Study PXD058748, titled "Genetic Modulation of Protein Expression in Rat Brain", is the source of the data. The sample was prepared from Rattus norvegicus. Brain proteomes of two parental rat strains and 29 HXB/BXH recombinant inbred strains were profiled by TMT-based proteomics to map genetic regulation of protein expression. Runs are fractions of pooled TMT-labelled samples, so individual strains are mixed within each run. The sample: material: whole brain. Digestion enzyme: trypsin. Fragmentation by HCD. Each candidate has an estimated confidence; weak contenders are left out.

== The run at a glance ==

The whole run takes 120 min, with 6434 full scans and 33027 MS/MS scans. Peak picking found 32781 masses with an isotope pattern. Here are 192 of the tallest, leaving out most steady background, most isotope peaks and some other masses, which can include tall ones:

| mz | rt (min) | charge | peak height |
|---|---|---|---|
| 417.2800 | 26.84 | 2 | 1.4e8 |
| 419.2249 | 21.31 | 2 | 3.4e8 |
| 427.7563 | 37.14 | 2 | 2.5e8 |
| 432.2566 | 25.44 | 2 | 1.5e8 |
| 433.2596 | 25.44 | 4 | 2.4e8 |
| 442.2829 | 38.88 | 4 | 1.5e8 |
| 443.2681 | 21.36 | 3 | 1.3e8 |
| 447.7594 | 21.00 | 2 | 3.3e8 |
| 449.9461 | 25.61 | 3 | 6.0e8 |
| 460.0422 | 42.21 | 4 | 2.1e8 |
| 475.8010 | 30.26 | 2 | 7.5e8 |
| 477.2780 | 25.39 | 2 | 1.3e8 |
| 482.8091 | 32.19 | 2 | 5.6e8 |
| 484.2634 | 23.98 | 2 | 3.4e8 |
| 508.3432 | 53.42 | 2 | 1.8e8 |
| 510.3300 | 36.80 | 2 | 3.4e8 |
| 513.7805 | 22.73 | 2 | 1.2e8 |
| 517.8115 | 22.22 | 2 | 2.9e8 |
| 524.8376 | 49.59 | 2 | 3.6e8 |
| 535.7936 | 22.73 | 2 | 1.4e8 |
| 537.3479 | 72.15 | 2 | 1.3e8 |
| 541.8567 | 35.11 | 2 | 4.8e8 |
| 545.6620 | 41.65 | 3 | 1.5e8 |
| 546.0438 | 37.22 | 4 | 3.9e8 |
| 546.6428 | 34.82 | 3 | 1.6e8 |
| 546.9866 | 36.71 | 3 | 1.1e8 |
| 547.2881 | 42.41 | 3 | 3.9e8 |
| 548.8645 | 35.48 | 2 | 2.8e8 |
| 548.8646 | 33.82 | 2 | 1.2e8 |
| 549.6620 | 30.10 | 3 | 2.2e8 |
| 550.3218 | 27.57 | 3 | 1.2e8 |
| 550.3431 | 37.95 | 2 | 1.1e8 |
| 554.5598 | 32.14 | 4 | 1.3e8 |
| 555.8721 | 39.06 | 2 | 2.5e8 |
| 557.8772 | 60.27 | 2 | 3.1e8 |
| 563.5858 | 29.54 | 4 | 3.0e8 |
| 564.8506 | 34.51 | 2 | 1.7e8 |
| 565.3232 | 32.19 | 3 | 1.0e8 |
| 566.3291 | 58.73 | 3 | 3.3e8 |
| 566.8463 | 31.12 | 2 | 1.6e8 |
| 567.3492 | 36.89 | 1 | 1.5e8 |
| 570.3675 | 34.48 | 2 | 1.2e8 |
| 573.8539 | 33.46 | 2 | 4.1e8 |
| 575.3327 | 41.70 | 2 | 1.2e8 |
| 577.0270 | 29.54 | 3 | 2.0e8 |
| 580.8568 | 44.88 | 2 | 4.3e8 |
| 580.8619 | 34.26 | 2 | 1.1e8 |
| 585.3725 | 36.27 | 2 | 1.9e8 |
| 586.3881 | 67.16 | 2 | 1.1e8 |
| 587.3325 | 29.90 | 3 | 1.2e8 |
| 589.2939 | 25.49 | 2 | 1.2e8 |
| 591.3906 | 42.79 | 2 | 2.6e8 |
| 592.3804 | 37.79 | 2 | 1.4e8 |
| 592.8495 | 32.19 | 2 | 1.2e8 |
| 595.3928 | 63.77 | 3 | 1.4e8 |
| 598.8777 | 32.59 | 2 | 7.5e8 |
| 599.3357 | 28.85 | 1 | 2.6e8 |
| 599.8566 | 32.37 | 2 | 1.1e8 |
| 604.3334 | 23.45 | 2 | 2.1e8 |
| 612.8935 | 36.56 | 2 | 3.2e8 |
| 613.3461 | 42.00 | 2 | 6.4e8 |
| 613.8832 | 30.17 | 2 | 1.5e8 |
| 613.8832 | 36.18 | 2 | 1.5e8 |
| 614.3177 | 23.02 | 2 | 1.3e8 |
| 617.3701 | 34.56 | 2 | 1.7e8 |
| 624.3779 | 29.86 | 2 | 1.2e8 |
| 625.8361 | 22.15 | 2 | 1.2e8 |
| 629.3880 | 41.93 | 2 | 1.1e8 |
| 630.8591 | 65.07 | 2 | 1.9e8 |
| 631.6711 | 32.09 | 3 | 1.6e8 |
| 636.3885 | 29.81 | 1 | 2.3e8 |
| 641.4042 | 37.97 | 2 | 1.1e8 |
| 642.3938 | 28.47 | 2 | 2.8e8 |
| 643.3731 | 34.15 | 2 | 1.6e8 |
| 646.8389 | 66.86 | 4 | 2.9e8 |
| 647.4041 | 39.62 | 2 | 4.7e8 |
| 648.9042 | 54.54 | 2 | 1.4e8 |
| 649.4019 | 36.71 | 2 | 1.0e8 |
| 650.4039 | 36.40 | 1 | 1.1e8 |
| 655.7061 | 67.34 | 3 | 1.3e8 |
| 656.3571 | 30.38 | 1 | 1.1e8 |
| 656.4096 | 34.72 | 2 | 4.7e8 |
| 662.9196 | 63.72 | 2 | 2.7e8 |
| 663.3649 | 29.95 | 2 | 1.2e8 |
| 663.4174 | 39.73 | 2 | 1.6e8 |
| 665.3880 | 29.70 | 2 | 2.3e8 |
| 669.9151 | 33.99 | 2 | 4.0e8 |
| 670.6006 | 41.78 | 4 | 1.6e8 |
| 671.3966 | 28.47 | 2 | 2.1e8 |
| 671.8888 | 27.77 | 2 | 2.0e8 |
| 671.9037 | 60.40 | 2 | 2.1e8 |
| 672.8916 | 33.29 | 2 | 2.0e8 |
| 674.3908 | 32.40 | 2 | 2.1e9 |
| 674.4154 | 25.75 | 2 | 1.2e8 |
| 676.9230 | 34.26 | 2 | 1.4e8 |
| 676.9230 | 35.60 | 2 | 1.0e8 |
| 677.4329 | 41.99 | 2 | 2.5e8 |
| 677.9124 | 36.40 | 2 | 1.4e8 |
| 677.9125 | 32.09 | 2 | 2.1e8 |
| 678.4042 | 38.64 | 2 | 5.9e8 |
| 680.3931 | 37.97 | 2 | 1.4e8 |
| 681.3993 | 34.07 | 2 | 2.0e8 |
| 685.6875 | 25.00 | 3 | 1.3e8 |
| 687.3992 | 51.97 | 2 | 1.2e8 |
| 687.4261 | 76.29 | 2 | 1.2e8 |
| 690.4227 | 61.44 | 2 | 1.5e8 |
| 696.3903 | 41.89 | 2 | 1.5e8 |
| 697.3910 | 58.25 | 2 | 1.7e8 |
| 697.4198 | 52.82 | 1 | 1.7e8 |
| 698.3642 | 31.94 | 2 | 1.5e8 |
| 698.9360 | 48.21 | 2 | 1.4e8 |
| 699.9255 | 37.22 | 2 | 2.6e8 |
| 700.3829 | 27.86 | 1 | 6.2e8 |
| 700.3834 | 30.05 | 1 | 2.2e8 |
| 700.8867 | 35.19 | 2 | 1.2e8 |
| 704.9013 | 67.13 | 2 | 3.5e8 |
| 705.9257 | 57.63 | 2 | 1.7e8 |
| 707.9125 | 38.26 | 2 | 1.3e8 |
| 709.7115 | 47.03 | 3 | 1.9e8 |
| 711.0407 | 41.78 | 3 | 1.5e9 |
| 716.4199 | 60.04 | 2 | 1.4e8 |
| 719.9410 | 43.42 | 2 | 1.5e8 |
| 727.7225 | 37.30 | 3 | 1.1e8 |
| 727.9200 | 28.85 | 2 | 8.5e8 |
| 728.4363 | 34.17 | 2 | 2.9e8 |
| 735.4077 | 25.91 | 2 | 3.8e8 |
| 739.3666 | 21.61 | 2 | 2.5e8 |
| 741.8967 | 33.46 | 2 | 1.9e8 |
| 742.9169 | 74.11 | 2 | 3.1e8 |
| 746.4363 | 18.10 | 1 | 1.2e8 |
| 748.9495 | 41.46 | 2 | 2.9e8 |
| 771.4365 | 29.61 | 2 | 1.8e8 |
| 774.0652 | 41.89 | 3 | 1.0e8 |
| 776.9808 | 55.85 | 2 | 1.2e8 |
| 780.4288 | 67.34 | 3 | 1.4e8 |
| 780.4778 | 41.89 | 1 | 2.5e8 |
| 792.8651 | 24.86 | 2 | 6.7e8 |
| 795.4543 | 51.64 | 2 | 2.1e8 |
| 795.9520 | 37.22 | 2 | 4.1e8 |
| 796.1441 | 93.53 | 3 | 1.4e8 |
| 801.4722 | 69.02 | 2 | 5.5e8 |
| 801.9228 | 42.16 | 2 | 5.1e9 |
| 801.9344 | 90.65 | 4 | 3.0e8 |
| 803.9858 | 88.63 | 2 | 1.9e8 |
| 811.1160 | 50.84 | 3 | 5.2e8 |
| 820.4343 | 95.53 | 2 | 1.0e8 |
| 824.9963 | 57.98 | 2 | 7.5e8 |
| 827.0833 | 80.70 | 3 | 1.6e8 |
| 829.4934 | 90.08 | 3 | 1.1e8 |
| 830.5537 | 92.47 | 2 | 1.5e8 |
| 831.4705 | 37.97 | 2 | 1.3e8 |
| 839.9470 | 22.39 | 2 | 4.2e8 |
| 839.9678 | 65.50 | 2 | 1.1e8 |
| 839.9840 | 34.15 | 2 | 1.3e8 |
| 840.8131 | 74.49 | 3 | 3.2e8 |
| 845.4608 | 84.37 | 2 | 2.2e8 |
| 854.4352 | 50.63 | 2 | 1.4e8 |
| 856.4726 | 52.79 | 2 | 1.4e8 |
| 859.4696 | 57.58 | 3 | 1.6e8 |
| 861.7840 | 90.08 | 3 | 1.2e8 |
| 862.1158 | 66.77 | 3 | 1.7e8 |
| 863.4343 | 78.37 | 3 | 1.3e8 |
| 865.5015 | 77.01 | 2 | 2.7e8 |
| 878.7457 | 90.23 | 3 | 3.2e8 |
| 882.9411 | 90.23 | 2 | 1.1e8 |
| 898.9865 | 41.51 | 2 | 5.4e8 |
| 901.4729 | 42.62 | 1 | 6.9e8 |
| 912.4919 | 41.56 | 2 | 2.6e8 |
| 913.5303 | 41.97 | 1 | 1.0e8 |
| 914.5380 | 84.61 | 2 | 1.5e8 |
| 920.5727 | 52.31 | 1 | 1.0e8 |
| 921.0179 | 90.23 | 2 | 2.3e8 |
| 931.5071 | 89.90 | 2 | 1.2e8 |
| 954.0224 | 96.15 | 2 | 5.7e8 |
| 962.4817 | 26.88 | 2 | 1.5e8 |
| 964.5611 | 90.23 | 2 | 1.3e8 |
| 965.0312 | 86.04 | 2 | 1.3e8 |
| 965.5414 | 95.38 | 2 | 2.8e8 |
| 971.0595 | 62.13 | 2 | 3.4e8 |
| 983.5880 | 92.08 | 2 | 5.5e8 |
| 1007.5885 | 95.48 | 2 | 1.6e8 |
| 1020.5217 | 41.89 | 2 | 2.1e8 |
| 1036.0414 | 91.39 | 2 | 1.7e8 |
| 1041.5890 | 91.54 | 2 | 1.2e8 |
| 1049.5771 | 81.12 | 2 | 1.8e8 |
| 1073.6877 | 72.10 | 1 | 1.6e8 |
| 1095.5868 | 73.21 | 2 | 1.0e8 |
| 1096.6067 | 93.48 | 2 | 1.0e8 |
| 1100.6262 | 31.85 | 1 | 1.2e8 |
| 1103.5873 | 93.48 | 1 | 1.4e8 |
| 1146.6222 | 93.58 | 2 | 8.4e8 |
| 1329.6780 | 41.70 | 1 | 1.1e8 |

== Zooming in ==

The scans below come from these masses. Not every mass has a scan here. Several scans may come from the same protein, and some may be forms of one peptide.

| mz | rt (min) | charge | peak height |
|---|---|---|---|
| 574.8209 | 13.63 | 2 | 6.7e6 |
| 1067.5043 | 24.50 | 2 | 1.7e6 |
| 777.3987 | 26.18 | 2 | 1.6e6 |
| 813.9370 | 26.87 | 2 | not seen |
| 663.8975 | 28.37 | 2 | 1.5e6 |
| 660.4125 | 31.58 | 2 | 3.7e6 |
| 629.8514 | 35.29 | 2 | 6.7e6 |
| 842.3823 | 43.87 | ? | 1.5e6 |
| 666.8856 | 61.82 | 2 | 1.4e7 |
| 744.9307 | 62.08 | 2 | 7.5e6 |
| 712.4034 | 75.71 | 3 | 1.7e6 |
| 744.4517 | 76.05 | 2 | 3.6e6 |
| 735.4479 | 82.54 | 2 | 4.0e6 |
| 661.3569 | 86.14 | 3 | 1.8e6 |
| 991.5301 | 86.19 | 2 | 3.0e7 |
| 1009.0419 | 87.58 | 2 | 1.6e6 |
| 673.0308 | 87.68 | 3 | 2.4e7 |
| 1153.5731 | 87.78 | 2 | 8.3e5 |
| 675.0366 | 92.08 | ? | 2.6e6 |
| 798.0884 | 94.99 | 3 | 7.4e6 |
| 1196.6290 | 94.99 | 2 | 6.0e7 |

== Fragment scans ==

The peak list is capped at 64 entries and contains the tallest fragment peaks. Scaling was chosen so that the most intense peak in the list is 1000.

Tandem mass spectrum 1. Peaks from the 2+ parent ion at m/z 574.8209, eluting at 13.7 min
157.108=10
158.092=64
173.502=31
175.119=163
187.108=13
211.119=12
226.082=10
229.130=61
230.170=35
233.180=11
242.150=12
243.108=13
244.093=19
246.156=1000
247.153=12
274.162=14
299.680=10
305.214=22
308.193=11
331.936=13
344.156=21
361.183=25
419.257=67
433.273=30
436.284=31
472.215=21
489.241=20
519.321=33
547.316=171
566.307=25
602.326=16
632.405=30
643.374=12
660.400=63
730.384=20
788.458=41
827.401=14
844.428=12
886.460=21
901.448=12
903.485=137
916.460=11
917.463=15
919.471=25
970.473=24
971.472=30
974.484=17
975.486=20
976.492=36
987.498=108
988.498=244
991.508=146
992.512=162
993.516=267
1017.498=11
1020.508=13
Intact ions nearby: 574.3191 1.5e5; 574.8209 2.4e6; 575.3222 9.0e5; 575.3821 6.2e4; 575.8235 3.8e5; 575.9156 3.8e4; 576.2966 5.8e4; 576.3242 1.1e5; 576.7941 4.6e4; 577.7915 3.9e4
Ions assigned: [(175.119, "y1"), (246.156, "y2"), (361.183, "y3"), (489.241, "y4"), (602.326, "y5"), (730.384, "y6"), (419.257, "b1"), (547.316, "b2"), (660.400, "b3"), (788.458, "b4"), (903.485, "b5"), (157.108, "y1-H2O"), (158.092, "y1-NH3"), (229.130, "y2-NH3"), (344.156, "y3-NH3"), (472.215, "y4-NH3"), (643.374, "b3-NH3"), (886.460, "b5-NH3"), (519.321, "a2"), (632.405, "a3"), (566.307, "prec-NH3++"), (242.150, "int QI"), (244.093, "int QD"), (305.214, "tag ion")]
Shortlist:
  (tmtpro)-NQIQDAR (0.99)
Source protein: Guanine nucleotide-binding protein subunit beta-4 (Gnb4, O35353)

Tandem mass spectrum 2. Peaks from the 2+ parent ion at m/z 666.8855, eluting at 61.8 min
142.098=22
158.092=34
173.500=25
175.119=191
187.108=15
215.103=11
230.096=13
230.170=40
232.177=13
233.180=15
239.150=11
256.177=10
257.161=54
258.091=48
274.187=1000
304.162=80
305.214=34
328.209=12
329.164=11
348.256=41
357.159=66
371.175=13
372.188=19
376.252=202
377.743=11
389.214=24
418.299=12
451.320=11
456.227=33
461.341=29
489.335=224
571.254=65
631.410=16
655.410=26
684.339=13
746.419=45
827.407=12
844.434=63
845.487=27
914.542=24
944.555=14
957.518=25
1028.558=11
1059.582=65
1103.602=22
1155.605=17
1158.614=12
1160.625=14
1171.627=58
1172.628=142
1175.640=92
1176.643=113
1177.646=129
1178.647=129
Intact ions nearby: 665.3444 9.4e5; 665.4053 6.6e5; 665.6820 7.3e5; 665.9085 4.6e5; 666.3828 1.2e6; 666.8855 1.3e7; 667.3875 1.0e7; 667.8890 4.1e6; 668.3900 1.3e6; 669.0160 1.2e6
Ions assigned: [(175.119, "y1"), (274.187, "y2"), (389.214, "y3"), (844.434, "y7"), (957.518, "y8"), (376.252, "b1"), (489.335, "b2"), (746.419, "b4"), (845.487, "b5"), (944.555, "b6"), (1059.582, "b7"), (158.092, "y1-NH3"), (256.177, "y2-H2O"), (257.161, "y2-NH3"), (372.188, "y3-NH3"), (827.407, "y7-NH3"), (348.256, "a1"), (461.341, "a2"), (187.108, "int VD-CO"), (215.103, "int VD"), (230.096, "int PC(cam)-CO"), (258.091, "int PC(cam)"), (357.159, "int PC(cam)V"), (371.175, "int LPC(cam)"), (456.227, "int PC(cam)VV"), (571.254, "int PC(cam)VVD"), (305.214, "tag ion")]
Shortlist:
  (tmtpro)-ALPC(cam)VVDVR (0.99)
Source protein: Hydroxysteroid dehydrogenase-like protein 2 (Hsdl2, Q4V8F9)

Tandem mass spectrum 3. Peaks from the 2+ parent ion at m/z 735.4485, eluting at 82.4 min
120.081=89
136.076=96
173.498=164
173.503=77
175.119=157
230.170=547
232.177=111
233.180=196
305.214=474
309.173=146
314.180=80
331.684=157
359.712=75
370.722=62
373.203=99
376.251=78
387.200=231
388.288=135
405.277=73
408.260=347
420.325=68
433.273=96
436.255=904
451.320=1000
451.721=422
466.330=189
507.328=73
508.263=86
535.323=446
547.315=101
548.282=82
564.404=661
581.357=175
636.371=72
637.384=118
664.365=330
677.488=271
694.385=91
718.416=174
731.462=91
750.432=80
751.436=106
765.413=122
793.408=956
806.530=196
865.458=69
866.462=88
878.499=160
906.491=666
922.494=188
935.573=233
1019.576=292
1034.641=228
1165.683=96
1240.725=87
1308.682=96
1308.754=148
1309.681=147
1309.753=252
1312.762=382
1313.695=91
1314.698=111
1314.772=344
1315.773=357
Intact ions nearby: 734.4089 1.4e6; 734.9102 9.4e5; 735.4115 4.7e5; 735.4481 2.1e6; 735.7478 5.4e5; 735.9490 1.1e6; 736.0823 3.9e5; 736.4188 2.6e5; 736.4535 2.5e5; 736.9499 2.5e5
Ions assigned: [(451.320, "y1"), (564.404, "y2"), (677.488, "y3"), (806.530, "y4"), (935.573, "y5"), (1034.641, "y6"), (436.255, "b1"), (535.323, "b2"), (664.365, "b3"), (793.408, "b4"), (906.491, "b5"), (1019.576, "b6"), (408.260, "a1"), (507.328, "a2"), (636.371, "a3"), (765.413, "a4"), (878.499, "a5"), (305.214, "tag ion")]
Shortlist:
  (tmtpro)-MVEEILK(tmtpro) (0.99)
Source protein: Fibrinogen gamma chain (Fgg, P02680)

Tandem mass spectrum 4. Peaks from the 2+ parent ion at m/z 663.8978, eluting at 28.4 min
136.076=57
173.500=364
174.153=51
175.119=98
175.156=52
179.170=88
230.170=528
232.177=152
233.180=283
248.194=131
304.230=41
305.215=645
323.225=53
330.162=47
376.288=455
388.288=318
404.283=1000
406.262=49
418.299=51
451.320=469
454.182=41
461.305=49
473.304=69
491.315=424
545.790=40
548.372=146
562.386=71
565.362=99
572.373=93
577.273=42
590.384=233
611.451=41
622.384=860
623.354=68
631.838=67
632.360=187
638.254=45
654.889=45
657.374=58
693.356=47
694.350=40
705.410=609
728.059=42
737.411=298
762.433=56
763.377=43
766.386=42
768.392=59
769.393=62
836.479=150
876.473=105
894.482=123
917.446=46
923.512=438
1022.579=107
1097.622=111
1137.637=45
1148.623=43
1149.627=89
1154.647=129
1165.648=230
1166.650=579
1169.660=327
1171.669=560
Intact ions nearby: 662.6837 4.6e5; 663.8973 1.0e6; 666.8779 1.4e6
Ions assigned: [(451.320, "y1"), (565.362, "y2"), (622.384, "y3"), (737.411, "y4"), (836.479, "y5"), (923.512, "y6"), (404.283, "b1"), (491.315, "b2"), (590.384, "b3"), (705.410, "b4"), (762.433, "b5"), (876.473, "b6"), (473.304, "b2-H2O"), (572.373, "b3-H2O"), (376.288, "a1"), (562.386, "a3"), (654.889, "prec-H2O++"), (305.215, "tag ion")]
Shortlist:
  (tmtpro)-VSVDGNK(tmtpro) (0.99)
Source protein: CTP synthase 2 (Ctps2, Q5U2N0)

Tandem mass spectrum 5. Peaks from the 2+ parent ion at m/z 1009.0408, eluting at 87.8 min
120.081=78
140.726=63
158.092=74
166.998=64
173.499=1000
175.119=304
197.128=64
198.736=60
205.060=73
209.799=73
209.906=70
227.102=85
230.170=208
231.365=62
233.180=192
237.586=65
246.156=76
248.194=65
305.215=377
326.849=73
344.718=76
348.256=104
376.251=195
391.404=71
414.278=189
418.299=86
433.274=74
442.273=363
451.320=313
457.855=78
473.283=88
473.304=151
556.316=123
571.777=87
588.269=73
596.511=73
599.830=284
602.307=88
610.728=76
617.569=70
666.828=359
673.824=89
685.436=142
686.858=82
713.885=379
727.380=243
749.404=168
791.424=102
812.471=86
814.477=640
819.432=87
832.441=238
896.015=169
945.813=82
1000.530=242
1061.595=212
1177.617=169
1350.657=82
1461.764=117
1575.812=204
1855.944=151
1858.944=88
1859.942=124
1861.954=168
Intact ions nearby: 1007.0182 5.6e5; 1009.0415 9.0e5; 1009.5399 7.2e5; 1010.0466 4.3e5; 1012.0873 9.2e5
Ions assigned: [(175.119, "y1"), (246.156, "y2"), (473.283, "y4"), (685.436, "y6"), (814.477, "y7"), (1177.617, "y10"), (1461.764, "y13"), (1575.812, "y14"), (442.273, "b1"), (556.316, "b2"), (727.380, "b4"), (602.307, "b8++"), (666.828, "b9++"), (158.092, "y1-NH3"), (414.278, "a1"), (1000.530, "prec-NH3++"), (120.081, "Imm-F"), (305.215, "tag ion")]
Shortlist:
  (tmtpro)-HNGNITFDEIVNIAR (0.99)
Source protein: Large ribosomal subunit protein uL11 (Rpl12, P23358)

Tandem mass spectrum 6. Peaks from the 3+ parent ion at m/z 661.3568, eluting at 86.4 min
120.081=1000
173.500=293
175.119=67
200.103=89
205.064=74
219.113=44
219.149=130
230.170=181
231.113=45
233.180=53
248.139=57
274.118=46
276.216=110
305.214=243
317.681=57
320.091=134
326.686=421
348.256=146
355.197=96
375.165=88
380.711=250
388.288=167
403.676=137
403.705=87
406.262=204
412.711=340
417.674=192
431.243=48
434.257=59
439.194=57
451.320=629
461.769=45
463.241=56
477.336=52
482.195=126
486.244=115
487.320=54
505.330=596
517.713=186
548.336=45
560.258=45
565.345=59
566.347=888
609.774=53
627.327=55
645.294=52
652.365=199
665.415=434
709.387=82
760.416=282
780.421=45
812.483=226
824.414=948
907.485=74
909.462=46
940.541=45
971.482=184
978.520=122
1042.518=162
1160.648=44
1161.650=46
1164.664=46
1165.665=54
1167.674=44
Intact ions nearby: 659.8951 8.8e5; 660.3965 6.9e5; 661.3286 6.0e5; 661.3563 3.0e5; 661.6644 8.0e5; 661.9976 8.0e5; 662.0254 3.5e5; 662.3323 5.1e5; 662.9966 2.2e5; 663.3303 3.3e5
Ions assigned: [(451.320, "y1"), (566.347, "y2"), (665.415, "y3"), (812.483, "y4"), (940.541, "y5"), (406.262, "b1"), (505.330, "b2"), (652.365, "b3"), (709.387, "b4"), (824.414, "b5"), (971.482, "b6"), (1042.518, "b7"), (548.336, "y2-H2O"), (461.769, "y5-H2O++"), (487.320, "b2-H2O"), (760.416, "b5-CH4SO"), (907.485, "b6-CH4SO"), (978.520, "b7-CH4SO"), (477.336, "a2"), (200.103, "int AQ"), (205.064, "int M(ox)G"), (219.113, "int FA"), (320.091, "int M(ox)GD"), (120.081, "Imm-F"), (305.214, "tag ion")]
Shortlist:
  (tmtpro)-TVM(ox)GDFAQFVDK(tmtpro) (0.99)
Source protein: Albumin (Alb, P02770)

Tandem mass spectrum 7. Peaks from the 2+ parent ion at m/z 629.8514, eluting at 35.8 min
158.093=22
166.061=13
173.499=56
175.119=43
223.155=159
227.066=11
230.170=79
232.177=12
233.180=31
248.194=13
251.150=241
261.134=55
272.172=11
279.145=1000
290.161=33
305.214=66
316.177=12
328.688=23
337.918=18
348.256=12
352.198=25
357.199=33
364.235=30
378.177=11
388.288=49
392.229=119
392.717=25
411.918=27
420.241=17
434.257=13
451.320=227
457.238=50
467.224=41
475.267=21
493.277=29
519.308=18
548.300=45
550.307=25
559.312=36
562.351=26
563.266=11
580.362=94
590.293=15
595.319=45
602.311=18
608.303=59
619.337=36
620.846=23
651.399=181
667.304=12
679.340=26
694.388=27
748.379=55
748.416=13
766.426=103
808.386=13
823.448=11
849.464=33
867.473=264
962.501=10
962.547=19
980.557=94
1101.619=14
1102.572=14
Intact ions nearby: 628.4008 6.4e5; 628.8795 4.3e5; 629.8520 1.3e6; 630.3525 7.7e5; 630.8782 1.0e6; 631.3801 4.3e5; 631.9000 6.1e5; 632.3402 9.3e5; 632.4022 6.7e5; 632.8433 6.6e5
Ions assigned: [(451.320, "y1"), (580.362, "y2"), (651.399, "y3"), (766.426, "y4"), (867.473, "y5"), (980.557, "y6"), (559.312, "y7++"), (279.145, "b2"), (392.229, "b3"), (493.277, "b4"), (608.303, "b5"), (679.340, "b6"), (808.386, "b7"), (562.351, "y2-H2O"), (748.416, "y4-H2O"), (849.464, "y5-H2O"), (962.547, "y6-H2O"), (550.307, "y7-H2O++"), (261.134, "b2-H2O"), (475.267, "b4-H2O"), (590.293, "b5-H2O"), (251.150, "a2"), (364.235, "a3"), (620.846, "prec-H2O++"), (352.198, "int HLT"), (467.224, "int HLTD"), (305.214, "tag ion")]
Shortlist:
  (ac)-VHLTDAEK(tmtpro) (0.99)
Source protein: Hemoglobin subunit beta-2 (P11517) (or a close relative)

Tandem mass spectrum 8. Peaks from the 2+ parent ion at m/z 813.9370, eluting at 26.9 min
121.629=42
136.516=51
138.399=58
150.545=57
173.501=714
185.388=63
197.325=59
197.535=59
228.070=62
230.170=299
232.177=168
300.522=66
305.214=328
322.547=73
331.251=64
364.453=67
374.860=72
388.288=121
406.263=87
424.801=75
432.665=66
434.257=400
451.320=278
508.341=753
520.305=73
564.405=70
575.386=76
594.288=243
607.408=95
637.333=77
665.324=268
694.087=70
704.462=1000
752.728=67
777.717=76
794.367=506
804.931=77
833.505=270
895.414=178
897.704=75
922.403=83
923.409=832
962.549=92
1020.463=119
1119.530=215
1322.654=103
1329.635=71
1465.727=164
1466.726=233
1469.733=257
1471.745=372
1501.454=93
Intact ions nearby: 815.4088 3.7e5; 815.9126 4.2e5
Ions assigned: [(451.320, "y1"), (508.341, "y2"), (607.408, "y3"), (704.462, "y4"), (833.505, "y5"), (962.549, "y6"), (434.257, "b1"), (594.288, "b2"), (665.324, "b3"), (794.367, "b4"), (923.409, "b5"), (1020.463, "b6"), (1119.530, "b7"), (406.263, "a1"), (637.333, "a3"), (895.414, "a5"), (804.931, "prec-H2O++"), (305.214, "tag ion")]
Shortlist:
  (tmtpro)-EC(cam)AEEPVGK(tmtpro) (0.99)
Source protein: Golgi apparatus protein 1 (Glg1, G3V8G5)

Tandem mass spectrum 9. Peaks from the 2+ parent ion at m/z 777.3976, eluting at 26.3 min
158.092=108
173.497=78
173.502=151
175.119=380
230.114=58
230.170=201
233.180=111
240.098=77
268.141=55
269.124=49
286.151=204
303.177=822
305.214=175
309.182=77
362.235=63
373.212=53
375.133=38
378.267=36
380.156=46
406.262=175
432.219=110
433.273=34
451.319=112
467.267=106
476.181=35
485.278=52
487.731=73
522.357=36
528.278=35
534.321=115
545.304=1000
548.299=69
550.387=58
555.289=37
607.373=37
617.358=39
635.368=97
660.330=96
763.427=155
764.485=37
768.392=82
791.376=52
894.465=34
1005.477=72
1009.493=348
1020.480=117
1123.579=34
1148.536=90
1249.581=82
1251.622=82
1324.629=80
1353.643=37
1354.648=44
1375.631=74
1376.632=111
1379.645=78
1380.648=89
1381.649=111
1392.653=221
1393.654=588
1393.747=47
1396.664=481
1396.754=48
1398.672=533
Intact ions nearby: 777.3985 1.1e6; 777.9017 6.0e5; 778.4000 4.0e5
Ions assigned: [(175.119, "y1"), (303.177, "y2"), (432.219, "y3"), (545.304, "y4"), (660.330, "y5"), (791.376, "y6"), (1020.480, "y8"), (1148.536, "y9"), (406.262, "b1"), (534.321, "b2"), (635.368, "b3"), (763.427, "b4"), (894.465, "b5"), (1009.493, "b6"), (1251.622, "b8"), (158.092, "y1-NH3"), (286.151, "y2-NH3"), (528.278, "y4-NH3"), (617.358, "b3-H2O"), (378.267, "a1"), (607.373, "a3"), (768.392, "prec-H2O++"), (230.114, "int QT"), (375.133, "int QMD"), (476.181, "int TQMD"), (305.214, "tag ion")]
Shortlist:
  (tmtpro)-TQTQMDLEQR (0.99)
Source protein: Phosphatidylinositol transfer protein, membrane-associated 2 (Pitpnm2, A0A8I6AUE0)

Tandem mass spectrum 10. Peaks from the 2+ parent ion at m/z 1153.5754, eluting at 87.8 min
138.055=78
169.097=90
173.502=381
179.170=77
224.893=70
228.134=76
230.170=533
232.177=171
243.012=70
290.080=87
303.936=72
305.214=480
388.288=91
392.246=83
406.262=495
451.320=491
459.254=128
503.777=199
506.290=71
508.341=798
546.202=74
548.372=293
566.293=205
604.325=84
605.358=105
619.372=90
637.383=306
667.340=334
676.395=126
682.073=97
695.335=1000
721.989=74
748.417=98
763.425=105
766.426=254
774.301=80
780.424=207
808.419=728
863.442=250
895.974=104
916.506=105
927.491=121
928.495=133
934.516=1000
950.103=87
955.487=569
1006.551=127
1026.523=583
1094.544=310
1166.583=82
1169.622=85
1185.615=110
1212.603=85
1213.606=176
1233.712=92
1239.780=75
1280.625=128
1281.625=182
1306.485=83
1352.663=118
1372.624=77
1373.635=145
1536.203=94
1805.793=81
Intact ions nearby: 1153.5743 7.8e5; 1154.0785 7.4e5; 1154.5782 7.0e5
Ions assigned: [(451.320, "y1"), (508.341, "y2"), (637.383, "y3"), (766.426, "y4"), (934.516, "y6"), (1094.544, "y7"), (1280.625, "y8"), (406.262, "b1"), (566.293, "b2"), (695.335, "b3"), (808.419, "b4"), (955.487, "b5"), (1026.523, "b6"), (1212.603, "b7"), (1372.624, "b8"), (619.372, "y3-H2O"), (748.417, "y4-H2O"), (916.506, "y6-H2O"), (667.340, "a3"), (780.424, "a4"), (927.491, "a5"), (169.097, "int PA"), (290.080, "int C(cam)E"), (305.214, "tag ion"), (928.495, "a5 iso1"), (1281.625, "y8 iso1")]
Shortlist:
  (tmtpro)-TC(cam)EIFAWC(cam)PAEEGK(tmtpro) (0.99)
Source protein: P2X purinoceptor 7 (P2rx7, Q64663)

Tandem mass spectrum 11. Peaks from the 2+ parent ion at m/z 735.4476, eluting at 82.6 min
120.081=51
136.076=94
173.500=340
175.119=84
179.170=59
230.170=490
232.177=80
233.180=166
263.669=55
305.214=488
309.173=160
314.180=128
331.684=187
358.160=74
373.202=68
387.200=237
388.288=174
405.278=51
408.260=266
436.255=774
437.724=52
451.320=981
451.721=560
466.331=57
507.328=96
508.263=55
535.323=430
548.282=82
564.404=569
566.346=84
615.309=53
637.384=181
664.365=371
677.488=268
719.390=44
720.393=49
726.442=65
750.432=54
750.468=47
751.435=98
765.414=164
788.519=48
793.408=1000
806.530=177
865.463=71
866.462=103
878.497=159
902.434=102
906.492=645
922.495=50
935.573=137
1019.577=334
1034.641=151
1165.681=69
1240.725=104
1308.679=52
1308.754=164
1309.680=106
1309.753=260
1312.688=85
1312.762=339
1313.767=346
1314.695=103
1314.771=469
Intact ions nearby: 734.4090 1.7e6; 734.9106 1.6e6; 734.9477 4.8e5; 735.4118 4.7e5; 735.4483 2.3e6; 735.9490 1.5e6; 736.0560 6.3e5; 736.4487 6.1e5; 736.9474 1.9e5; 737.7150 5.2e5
Same precursor as scan 3 and at about the same time. Recurring here: scan 3's b5, b6, y1, y2, y3, y4, y5 and y6.
Ions assigned: [(451.320, "y1"), (564.404, "y2"), (677.488, "y3"), (806.530, "y4"), (935.573, "y5"), (1034.641, "y6"), (436.255, "b1"), (535.323, "b2"), (664.365, "b3"), (793.408, "b4"), (906.492, "b5"), (1019.577, "b6"), (788.519, "y4-H2O"), (408.260, "a1"), (507.328, "a2"), (765.414, "a4"), (878.497, "a5"), (726.442, "prec-H2O++"), (358.160, "int VEE"), (305.214, "tag ion")]
Shortlist:
  (tmtpro)-MVEEILK(tmtpro) (0.99)
Source protein: Fibrinogen gamma chain (Fgg, P02680)

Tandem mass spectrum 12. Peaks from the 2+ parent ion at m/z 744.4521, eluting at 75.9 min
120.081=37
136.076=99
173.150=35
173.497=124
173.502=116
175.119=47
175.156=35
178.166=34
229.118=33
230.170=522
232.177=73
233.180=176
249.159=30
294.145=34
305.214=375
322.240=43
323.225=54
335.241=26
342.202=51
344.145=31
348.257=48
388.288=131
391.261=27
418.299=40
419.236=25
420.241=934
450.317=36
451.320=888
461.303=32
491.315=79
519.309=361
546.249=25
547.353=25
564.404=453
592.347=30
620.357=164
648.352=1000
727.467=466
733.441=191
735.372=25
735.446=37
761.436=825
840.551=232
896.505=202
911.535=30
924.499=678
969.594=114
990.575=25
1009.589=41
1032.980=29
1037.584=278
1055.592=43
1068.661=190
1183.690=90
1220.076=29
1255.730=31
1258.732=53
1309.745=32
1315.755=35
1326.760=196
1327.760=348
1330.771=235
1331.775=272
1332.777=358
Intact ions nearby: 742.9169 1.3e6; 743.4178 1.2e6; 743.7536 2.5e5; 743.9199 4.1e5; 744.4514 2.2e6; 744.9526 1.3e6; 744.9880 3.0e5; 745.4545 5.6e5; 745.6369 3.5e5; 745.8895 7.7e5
Ions assigned: [(451.320, "y1"), (564.404, "y2"), (727.467, "y3"), (840.551, "y4"), (969.594, "y5"), (1068.661, "y6"), (420.241, "b1"), (519.309, "b2"), (648.352, "b3"), (761.436, "b4"), (924.499, "b5"), (1037.584, "b6"), (491.315, "a2"), (620.357, "a3"), (733.441, "a4"), (896.505, "a5"), (1009.589, "a6"), (735.446, "prec-H2O++"), (229.118, "int VE"), (342.202, "int VEL"), (136.076, "Imm-Y"), (305.214, "tag ion")]
Shortlist:
  (tmtpro)-DVELYLK(tmtpro) (0.99)
Source protein: TBC1 domain family, member 13 (Tbc1d13, A0ABK0LAM5)

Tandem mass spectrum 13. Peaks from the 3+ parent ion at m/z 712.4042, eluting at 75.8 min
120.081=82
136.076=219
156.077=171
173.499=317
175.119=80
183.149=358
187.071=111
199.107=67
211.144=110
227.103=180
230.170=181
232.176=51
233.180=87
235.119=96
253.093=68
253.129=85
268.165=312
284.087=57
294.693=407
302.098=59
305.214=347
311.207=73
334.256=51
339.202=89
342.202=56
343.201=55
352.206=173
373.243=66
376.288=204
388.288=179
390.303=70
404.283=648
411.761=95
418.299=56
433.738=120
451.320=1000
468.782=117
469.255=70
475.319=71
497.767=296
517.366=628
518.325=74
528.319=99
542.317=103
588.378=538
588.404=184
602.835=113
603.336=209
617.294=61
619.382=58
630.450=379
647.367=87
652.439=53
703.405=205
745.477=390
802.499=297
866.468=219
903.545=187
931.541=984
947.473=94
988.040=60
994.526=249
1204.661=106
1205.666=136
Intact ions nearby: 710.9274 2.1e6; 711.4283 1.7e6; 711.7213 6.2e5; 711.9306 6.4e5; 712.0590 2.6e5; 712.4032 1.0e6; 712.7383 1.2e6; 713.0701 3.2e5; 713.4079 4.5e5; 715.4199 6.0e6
Ions assigned: [(451.320, "y1"), (588.378, "y2"), (294.693, "y2++"), (703.405, "y3"), (352.206, "y3++"), (866.468, "y4"), (433.738, "y4++"), (469.255, "y5++"), (994.526, "y6"), (497.767, "y6++"), (1204.661, "y8"), (602.835, "y8++"), (404.283, "b1"), (517.366, "b2"), (630.450, "b3"), (745.477, "b4"), (802.499, "b5"), (931.541, "b6"), (343.201, "y3-H2O++"), (376.288, "a1"), (903.545, "a6"), (183.149, "int PI-CO"), (187.071, "int GE"), (199.107, "int EP-CO"), (211.144, "int PI"), (227.103, "int EP"), (253.093, "int DH"), (268.165, "int PIG"), (284.087, "int DGE-H2O"), (302.098, "int DGE"), (339.202, "int PIGA"), (342.202, "int LLD"), (617.294, "int PIGAYD"), (136.076, "Imm-Y"), (305.214, "tag ion"), (1205.666, "y8 iso1")]
Shortlist:
  (tmtpro)-VLLDGEPIGAYDHK(tmtpro) (0.99)
Source protein: ABC-type oligopeptide transporter ABCB9 (Abcb9, Q9QYJ4)

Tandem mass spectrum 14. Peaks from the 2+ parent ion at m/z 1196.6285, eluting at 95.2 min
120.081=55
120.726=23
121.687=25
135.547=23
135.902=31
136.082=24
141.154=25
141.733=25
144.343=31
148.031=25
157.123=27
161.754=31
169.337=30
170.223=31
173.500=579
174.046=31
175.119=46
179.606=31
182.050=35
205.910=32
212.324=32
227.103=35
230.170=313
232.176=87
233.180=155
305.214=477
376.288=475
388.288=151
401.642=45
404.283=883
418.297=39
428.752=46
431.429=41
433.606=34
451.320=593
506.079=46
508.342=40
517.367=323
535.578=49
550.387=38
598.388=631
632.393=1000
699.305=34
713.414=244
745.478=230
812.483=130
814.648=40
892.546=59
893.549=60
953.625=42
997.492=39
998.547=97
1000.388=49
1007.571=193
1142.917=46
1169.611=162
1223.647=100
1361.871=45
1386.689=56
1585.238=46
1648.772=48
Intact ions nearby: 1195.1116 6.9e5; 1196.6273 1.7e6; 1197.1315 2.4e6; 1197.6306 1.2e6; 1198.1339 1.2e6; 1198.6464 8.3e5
Ions assigned: [(451.320, "y1"), (598.388, "y2"), (713.414, "y3"), (812.483, "y4"), (998.547, "y6"), (1169.611, "y8"), (404.283, "b1"), (517.367, "b2"), (632.393, "b3"), (745.478, "b4"), (892.546, "b5"), (1007.571, "b6"), (1223.647, "b8"), (376.288, "a1"), (120.081, "Imm-F"), (305.214, "tag ion"), (893.549, "b5 iso1")]
Shortlist:
  (tmtpro)-VIDIFDTDGNGEVDFK(tmtpro) (0.99)
Source protein: Calcineurin subunit B type 1 (Ppp3r1, P63100)

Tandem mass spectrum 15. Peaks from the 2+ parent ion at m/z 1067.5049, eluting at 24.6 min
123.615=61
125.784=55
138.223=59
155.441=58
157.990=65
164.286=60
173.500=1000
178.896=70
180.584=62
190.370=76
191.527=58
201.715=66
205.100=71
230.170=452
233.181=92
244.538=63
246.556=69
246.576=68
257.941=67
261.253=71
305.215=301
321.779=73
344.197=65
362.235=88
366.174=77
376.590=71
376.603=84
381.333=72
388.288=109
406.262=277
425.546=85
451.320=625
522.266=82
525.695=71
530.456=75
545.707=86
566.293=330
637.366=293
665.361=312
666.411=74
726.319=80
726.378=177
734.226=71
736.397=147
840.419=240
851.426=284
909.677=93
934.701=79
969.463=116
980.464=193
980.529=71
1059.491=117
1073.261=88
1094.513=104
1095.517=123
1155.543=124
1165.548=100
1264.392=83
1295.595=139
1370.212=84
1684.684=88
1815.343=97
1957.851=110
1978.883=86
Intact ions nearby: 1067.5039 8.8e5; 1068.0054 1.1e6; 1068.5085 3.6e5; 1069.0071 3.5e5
Ions assigned: [(451.320, "y1"), (726.378, "y3"), (840.419, "y4"), (969.463, "y5"), (406.262, "b1"), (566.293, "b2"), (665.361, "b3"), (736.397, "b4"), (851.426, "b5"), (980.464, "b6"), (1094.513, "b7"), (1165.548, "b8"), (726.319, "y10-H2O++"), (637.366, "a3"), (305.215, "tag ion"), (1095.517, "b7 iso1")]
Shortlist:
  (tmtpro)-TC(cam)VADENAENC(cam)DK(tmtpro) (0.99)
Source protein: Albumin (Alb, P02770)

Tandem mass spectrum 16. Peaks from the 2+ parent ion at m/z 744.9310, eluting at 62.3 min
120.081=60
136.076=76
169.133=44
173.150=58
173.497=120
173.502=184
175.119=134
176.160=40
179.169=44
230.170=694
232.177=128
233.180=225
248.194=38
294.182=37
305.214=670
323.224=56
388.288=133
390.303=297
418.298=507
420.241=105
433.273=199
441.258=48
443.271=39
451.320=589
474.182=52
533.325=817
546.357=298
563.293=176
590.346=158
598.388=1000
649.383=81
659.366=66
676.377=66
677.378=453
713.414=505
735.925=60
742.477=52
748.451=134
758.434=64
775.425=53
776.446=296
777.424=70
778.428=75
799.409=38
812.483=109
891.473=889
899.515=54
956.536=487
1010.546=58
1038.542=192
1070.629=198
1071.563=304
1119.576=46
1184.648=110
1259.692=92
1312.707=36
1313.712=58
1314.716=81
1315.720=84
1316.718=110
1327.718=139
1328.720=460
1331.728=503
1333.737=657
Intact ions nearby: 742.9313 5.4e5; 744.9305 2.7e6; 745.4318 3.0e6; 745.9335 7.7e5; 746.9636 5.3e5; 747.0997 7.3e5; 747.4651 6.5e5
Ions assigned: [(451.320, "y1"), (598.388, "y2"), (713.414, "y3"), (812.483, "y4"), (899.515, "y5"), (956.536, "y6"), (1071.563, "y7"), (418.298, "b1"), (533.325, "b2"), (590.346, "b3"), (677.378, "b4"), (776.446, "b5"), (891.473, "b6"), (1038.542, "b7"), (441.258, "y5-H2O++"), (659.366, "b4-H2O"), (758.434, "b5-H2O"), (390.303, "a1"), (649.383, "a4"), (748.451, "a5"), (1010.546, "a7"), (735.925, "prec-H2O++"), (120.081, "Imm-F"), (305.214, "tag ion")]
Shortlist:
  (tmtpro)-LDGSVDFK(tmtpro) (0.99)
Source protein: Fibrinogen gamma chain (Fgg, P02680)
Probable second peptide in the scan: (tmtpro)-QLPVQQDGFHTLPYQR/3 at m/z 744.40, with y1 175.119, b2 546.357, y4 563.293, y5 676.377, b4 742.477, y6 777.424

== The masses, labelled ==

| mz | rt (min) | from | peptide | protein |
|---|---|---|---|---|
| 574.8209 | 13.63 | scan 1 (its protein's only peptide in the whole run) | (tmtpro)-NQIQDAR | Gnb4 (rests on one peptide) |
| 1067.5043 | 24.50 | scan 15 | (tmtpro)-TC(cam)VADENAENC(cam)DK(tmtpro) | Alb |
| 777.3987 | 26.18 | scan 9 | (tmtpro)-TQTQMDLEQR | Pitpnm2 |
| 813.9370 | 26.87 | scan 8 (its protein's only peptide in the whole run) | (tmtpro)-EC(cam)AEEPVGK(tmtpro) | Glg1 (rests on one peptide) |
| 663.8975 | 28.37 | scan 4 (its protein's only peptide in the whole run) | (tmtpro)-VSVDGNK(tmtpro) | Ctps2 (rests on one peptide) |
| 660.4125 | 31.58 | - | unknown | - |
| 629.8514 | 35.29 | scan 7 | (ac)-VHLTDAEK(tmtpro) | Hemoglobin subunit beta-2 (P11517) (or a close relative) |
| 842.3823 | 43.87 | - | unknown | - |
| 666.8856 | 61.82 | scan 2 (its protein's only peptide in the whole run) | (tmtpro)-ALPC(cam)VVDVR | Hsdl2 (rests on one peptide) |
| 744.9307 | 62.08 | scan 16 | (tmtpro)-LDGSVDFK(tmtpro) | Fgg |
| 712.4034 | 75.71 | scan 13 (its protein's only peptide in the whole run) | (tmtpro)-VLLDGEPIGAYDHK(tmtpro) | Abcb9 (rests on one peptide) |
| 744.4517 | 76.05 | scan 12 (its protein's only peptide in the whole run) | (tmtpro)-DVELYLK(tmtpro) | Tbc1d13 (rests on one peptide) |
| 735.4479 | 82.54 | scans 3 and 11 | (tmtpro)-MVEEILK(tmtpro) | Fgg |
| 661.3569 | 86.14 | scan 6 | (tmtpro)-TVM(ox)GDFAQFVDK(tmtpro) | Alb |
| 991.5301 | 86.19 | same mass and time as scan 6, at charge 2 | (tmtpro)-TVM(ox)GDFAQFVDK(tmtpro) | Alb |
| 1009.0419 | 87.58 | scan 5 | (tmtpro)-HNGNITFDEIVNIAR | Rpl12 |
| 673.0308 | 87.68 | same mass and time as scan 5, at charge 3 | (tmtpro)-HNGNITFDEIVNIAR | Rpl12 |
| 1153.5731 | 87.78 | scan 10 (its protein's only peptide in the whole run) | (tmtpro)-TC(cam)EIFAWC(cam)PAEEGK(tmtpro) | P2rx7 (rests on one peptide) |
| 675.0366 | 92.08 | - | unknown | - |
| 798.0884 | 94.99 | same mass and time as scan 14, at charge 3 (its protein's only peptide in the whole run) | (tmtpro)-VIDIFDTDGNGEVDFK(tmtpro) | Ppp3r1 (rests on one peptide) |
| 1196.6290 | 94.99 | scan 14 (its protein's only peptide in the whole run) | (tmtpro)-VIDIFDTDGNGEVDFK(tmtpro) | Ppp3r1 (rests on one peptide) |

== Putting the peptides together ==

- Scans 3, 11 and 16: 2 peptides of Fibrinogen gamma chain (Fgg, P02680). These scans cover residues 115-121 and 224-231 of its 445 residues.
- Scans 6 and 15: 2 peptides of Albumin (Alb, P02770). These scans cover residues 76-88 and 570-581 of its 608 residues.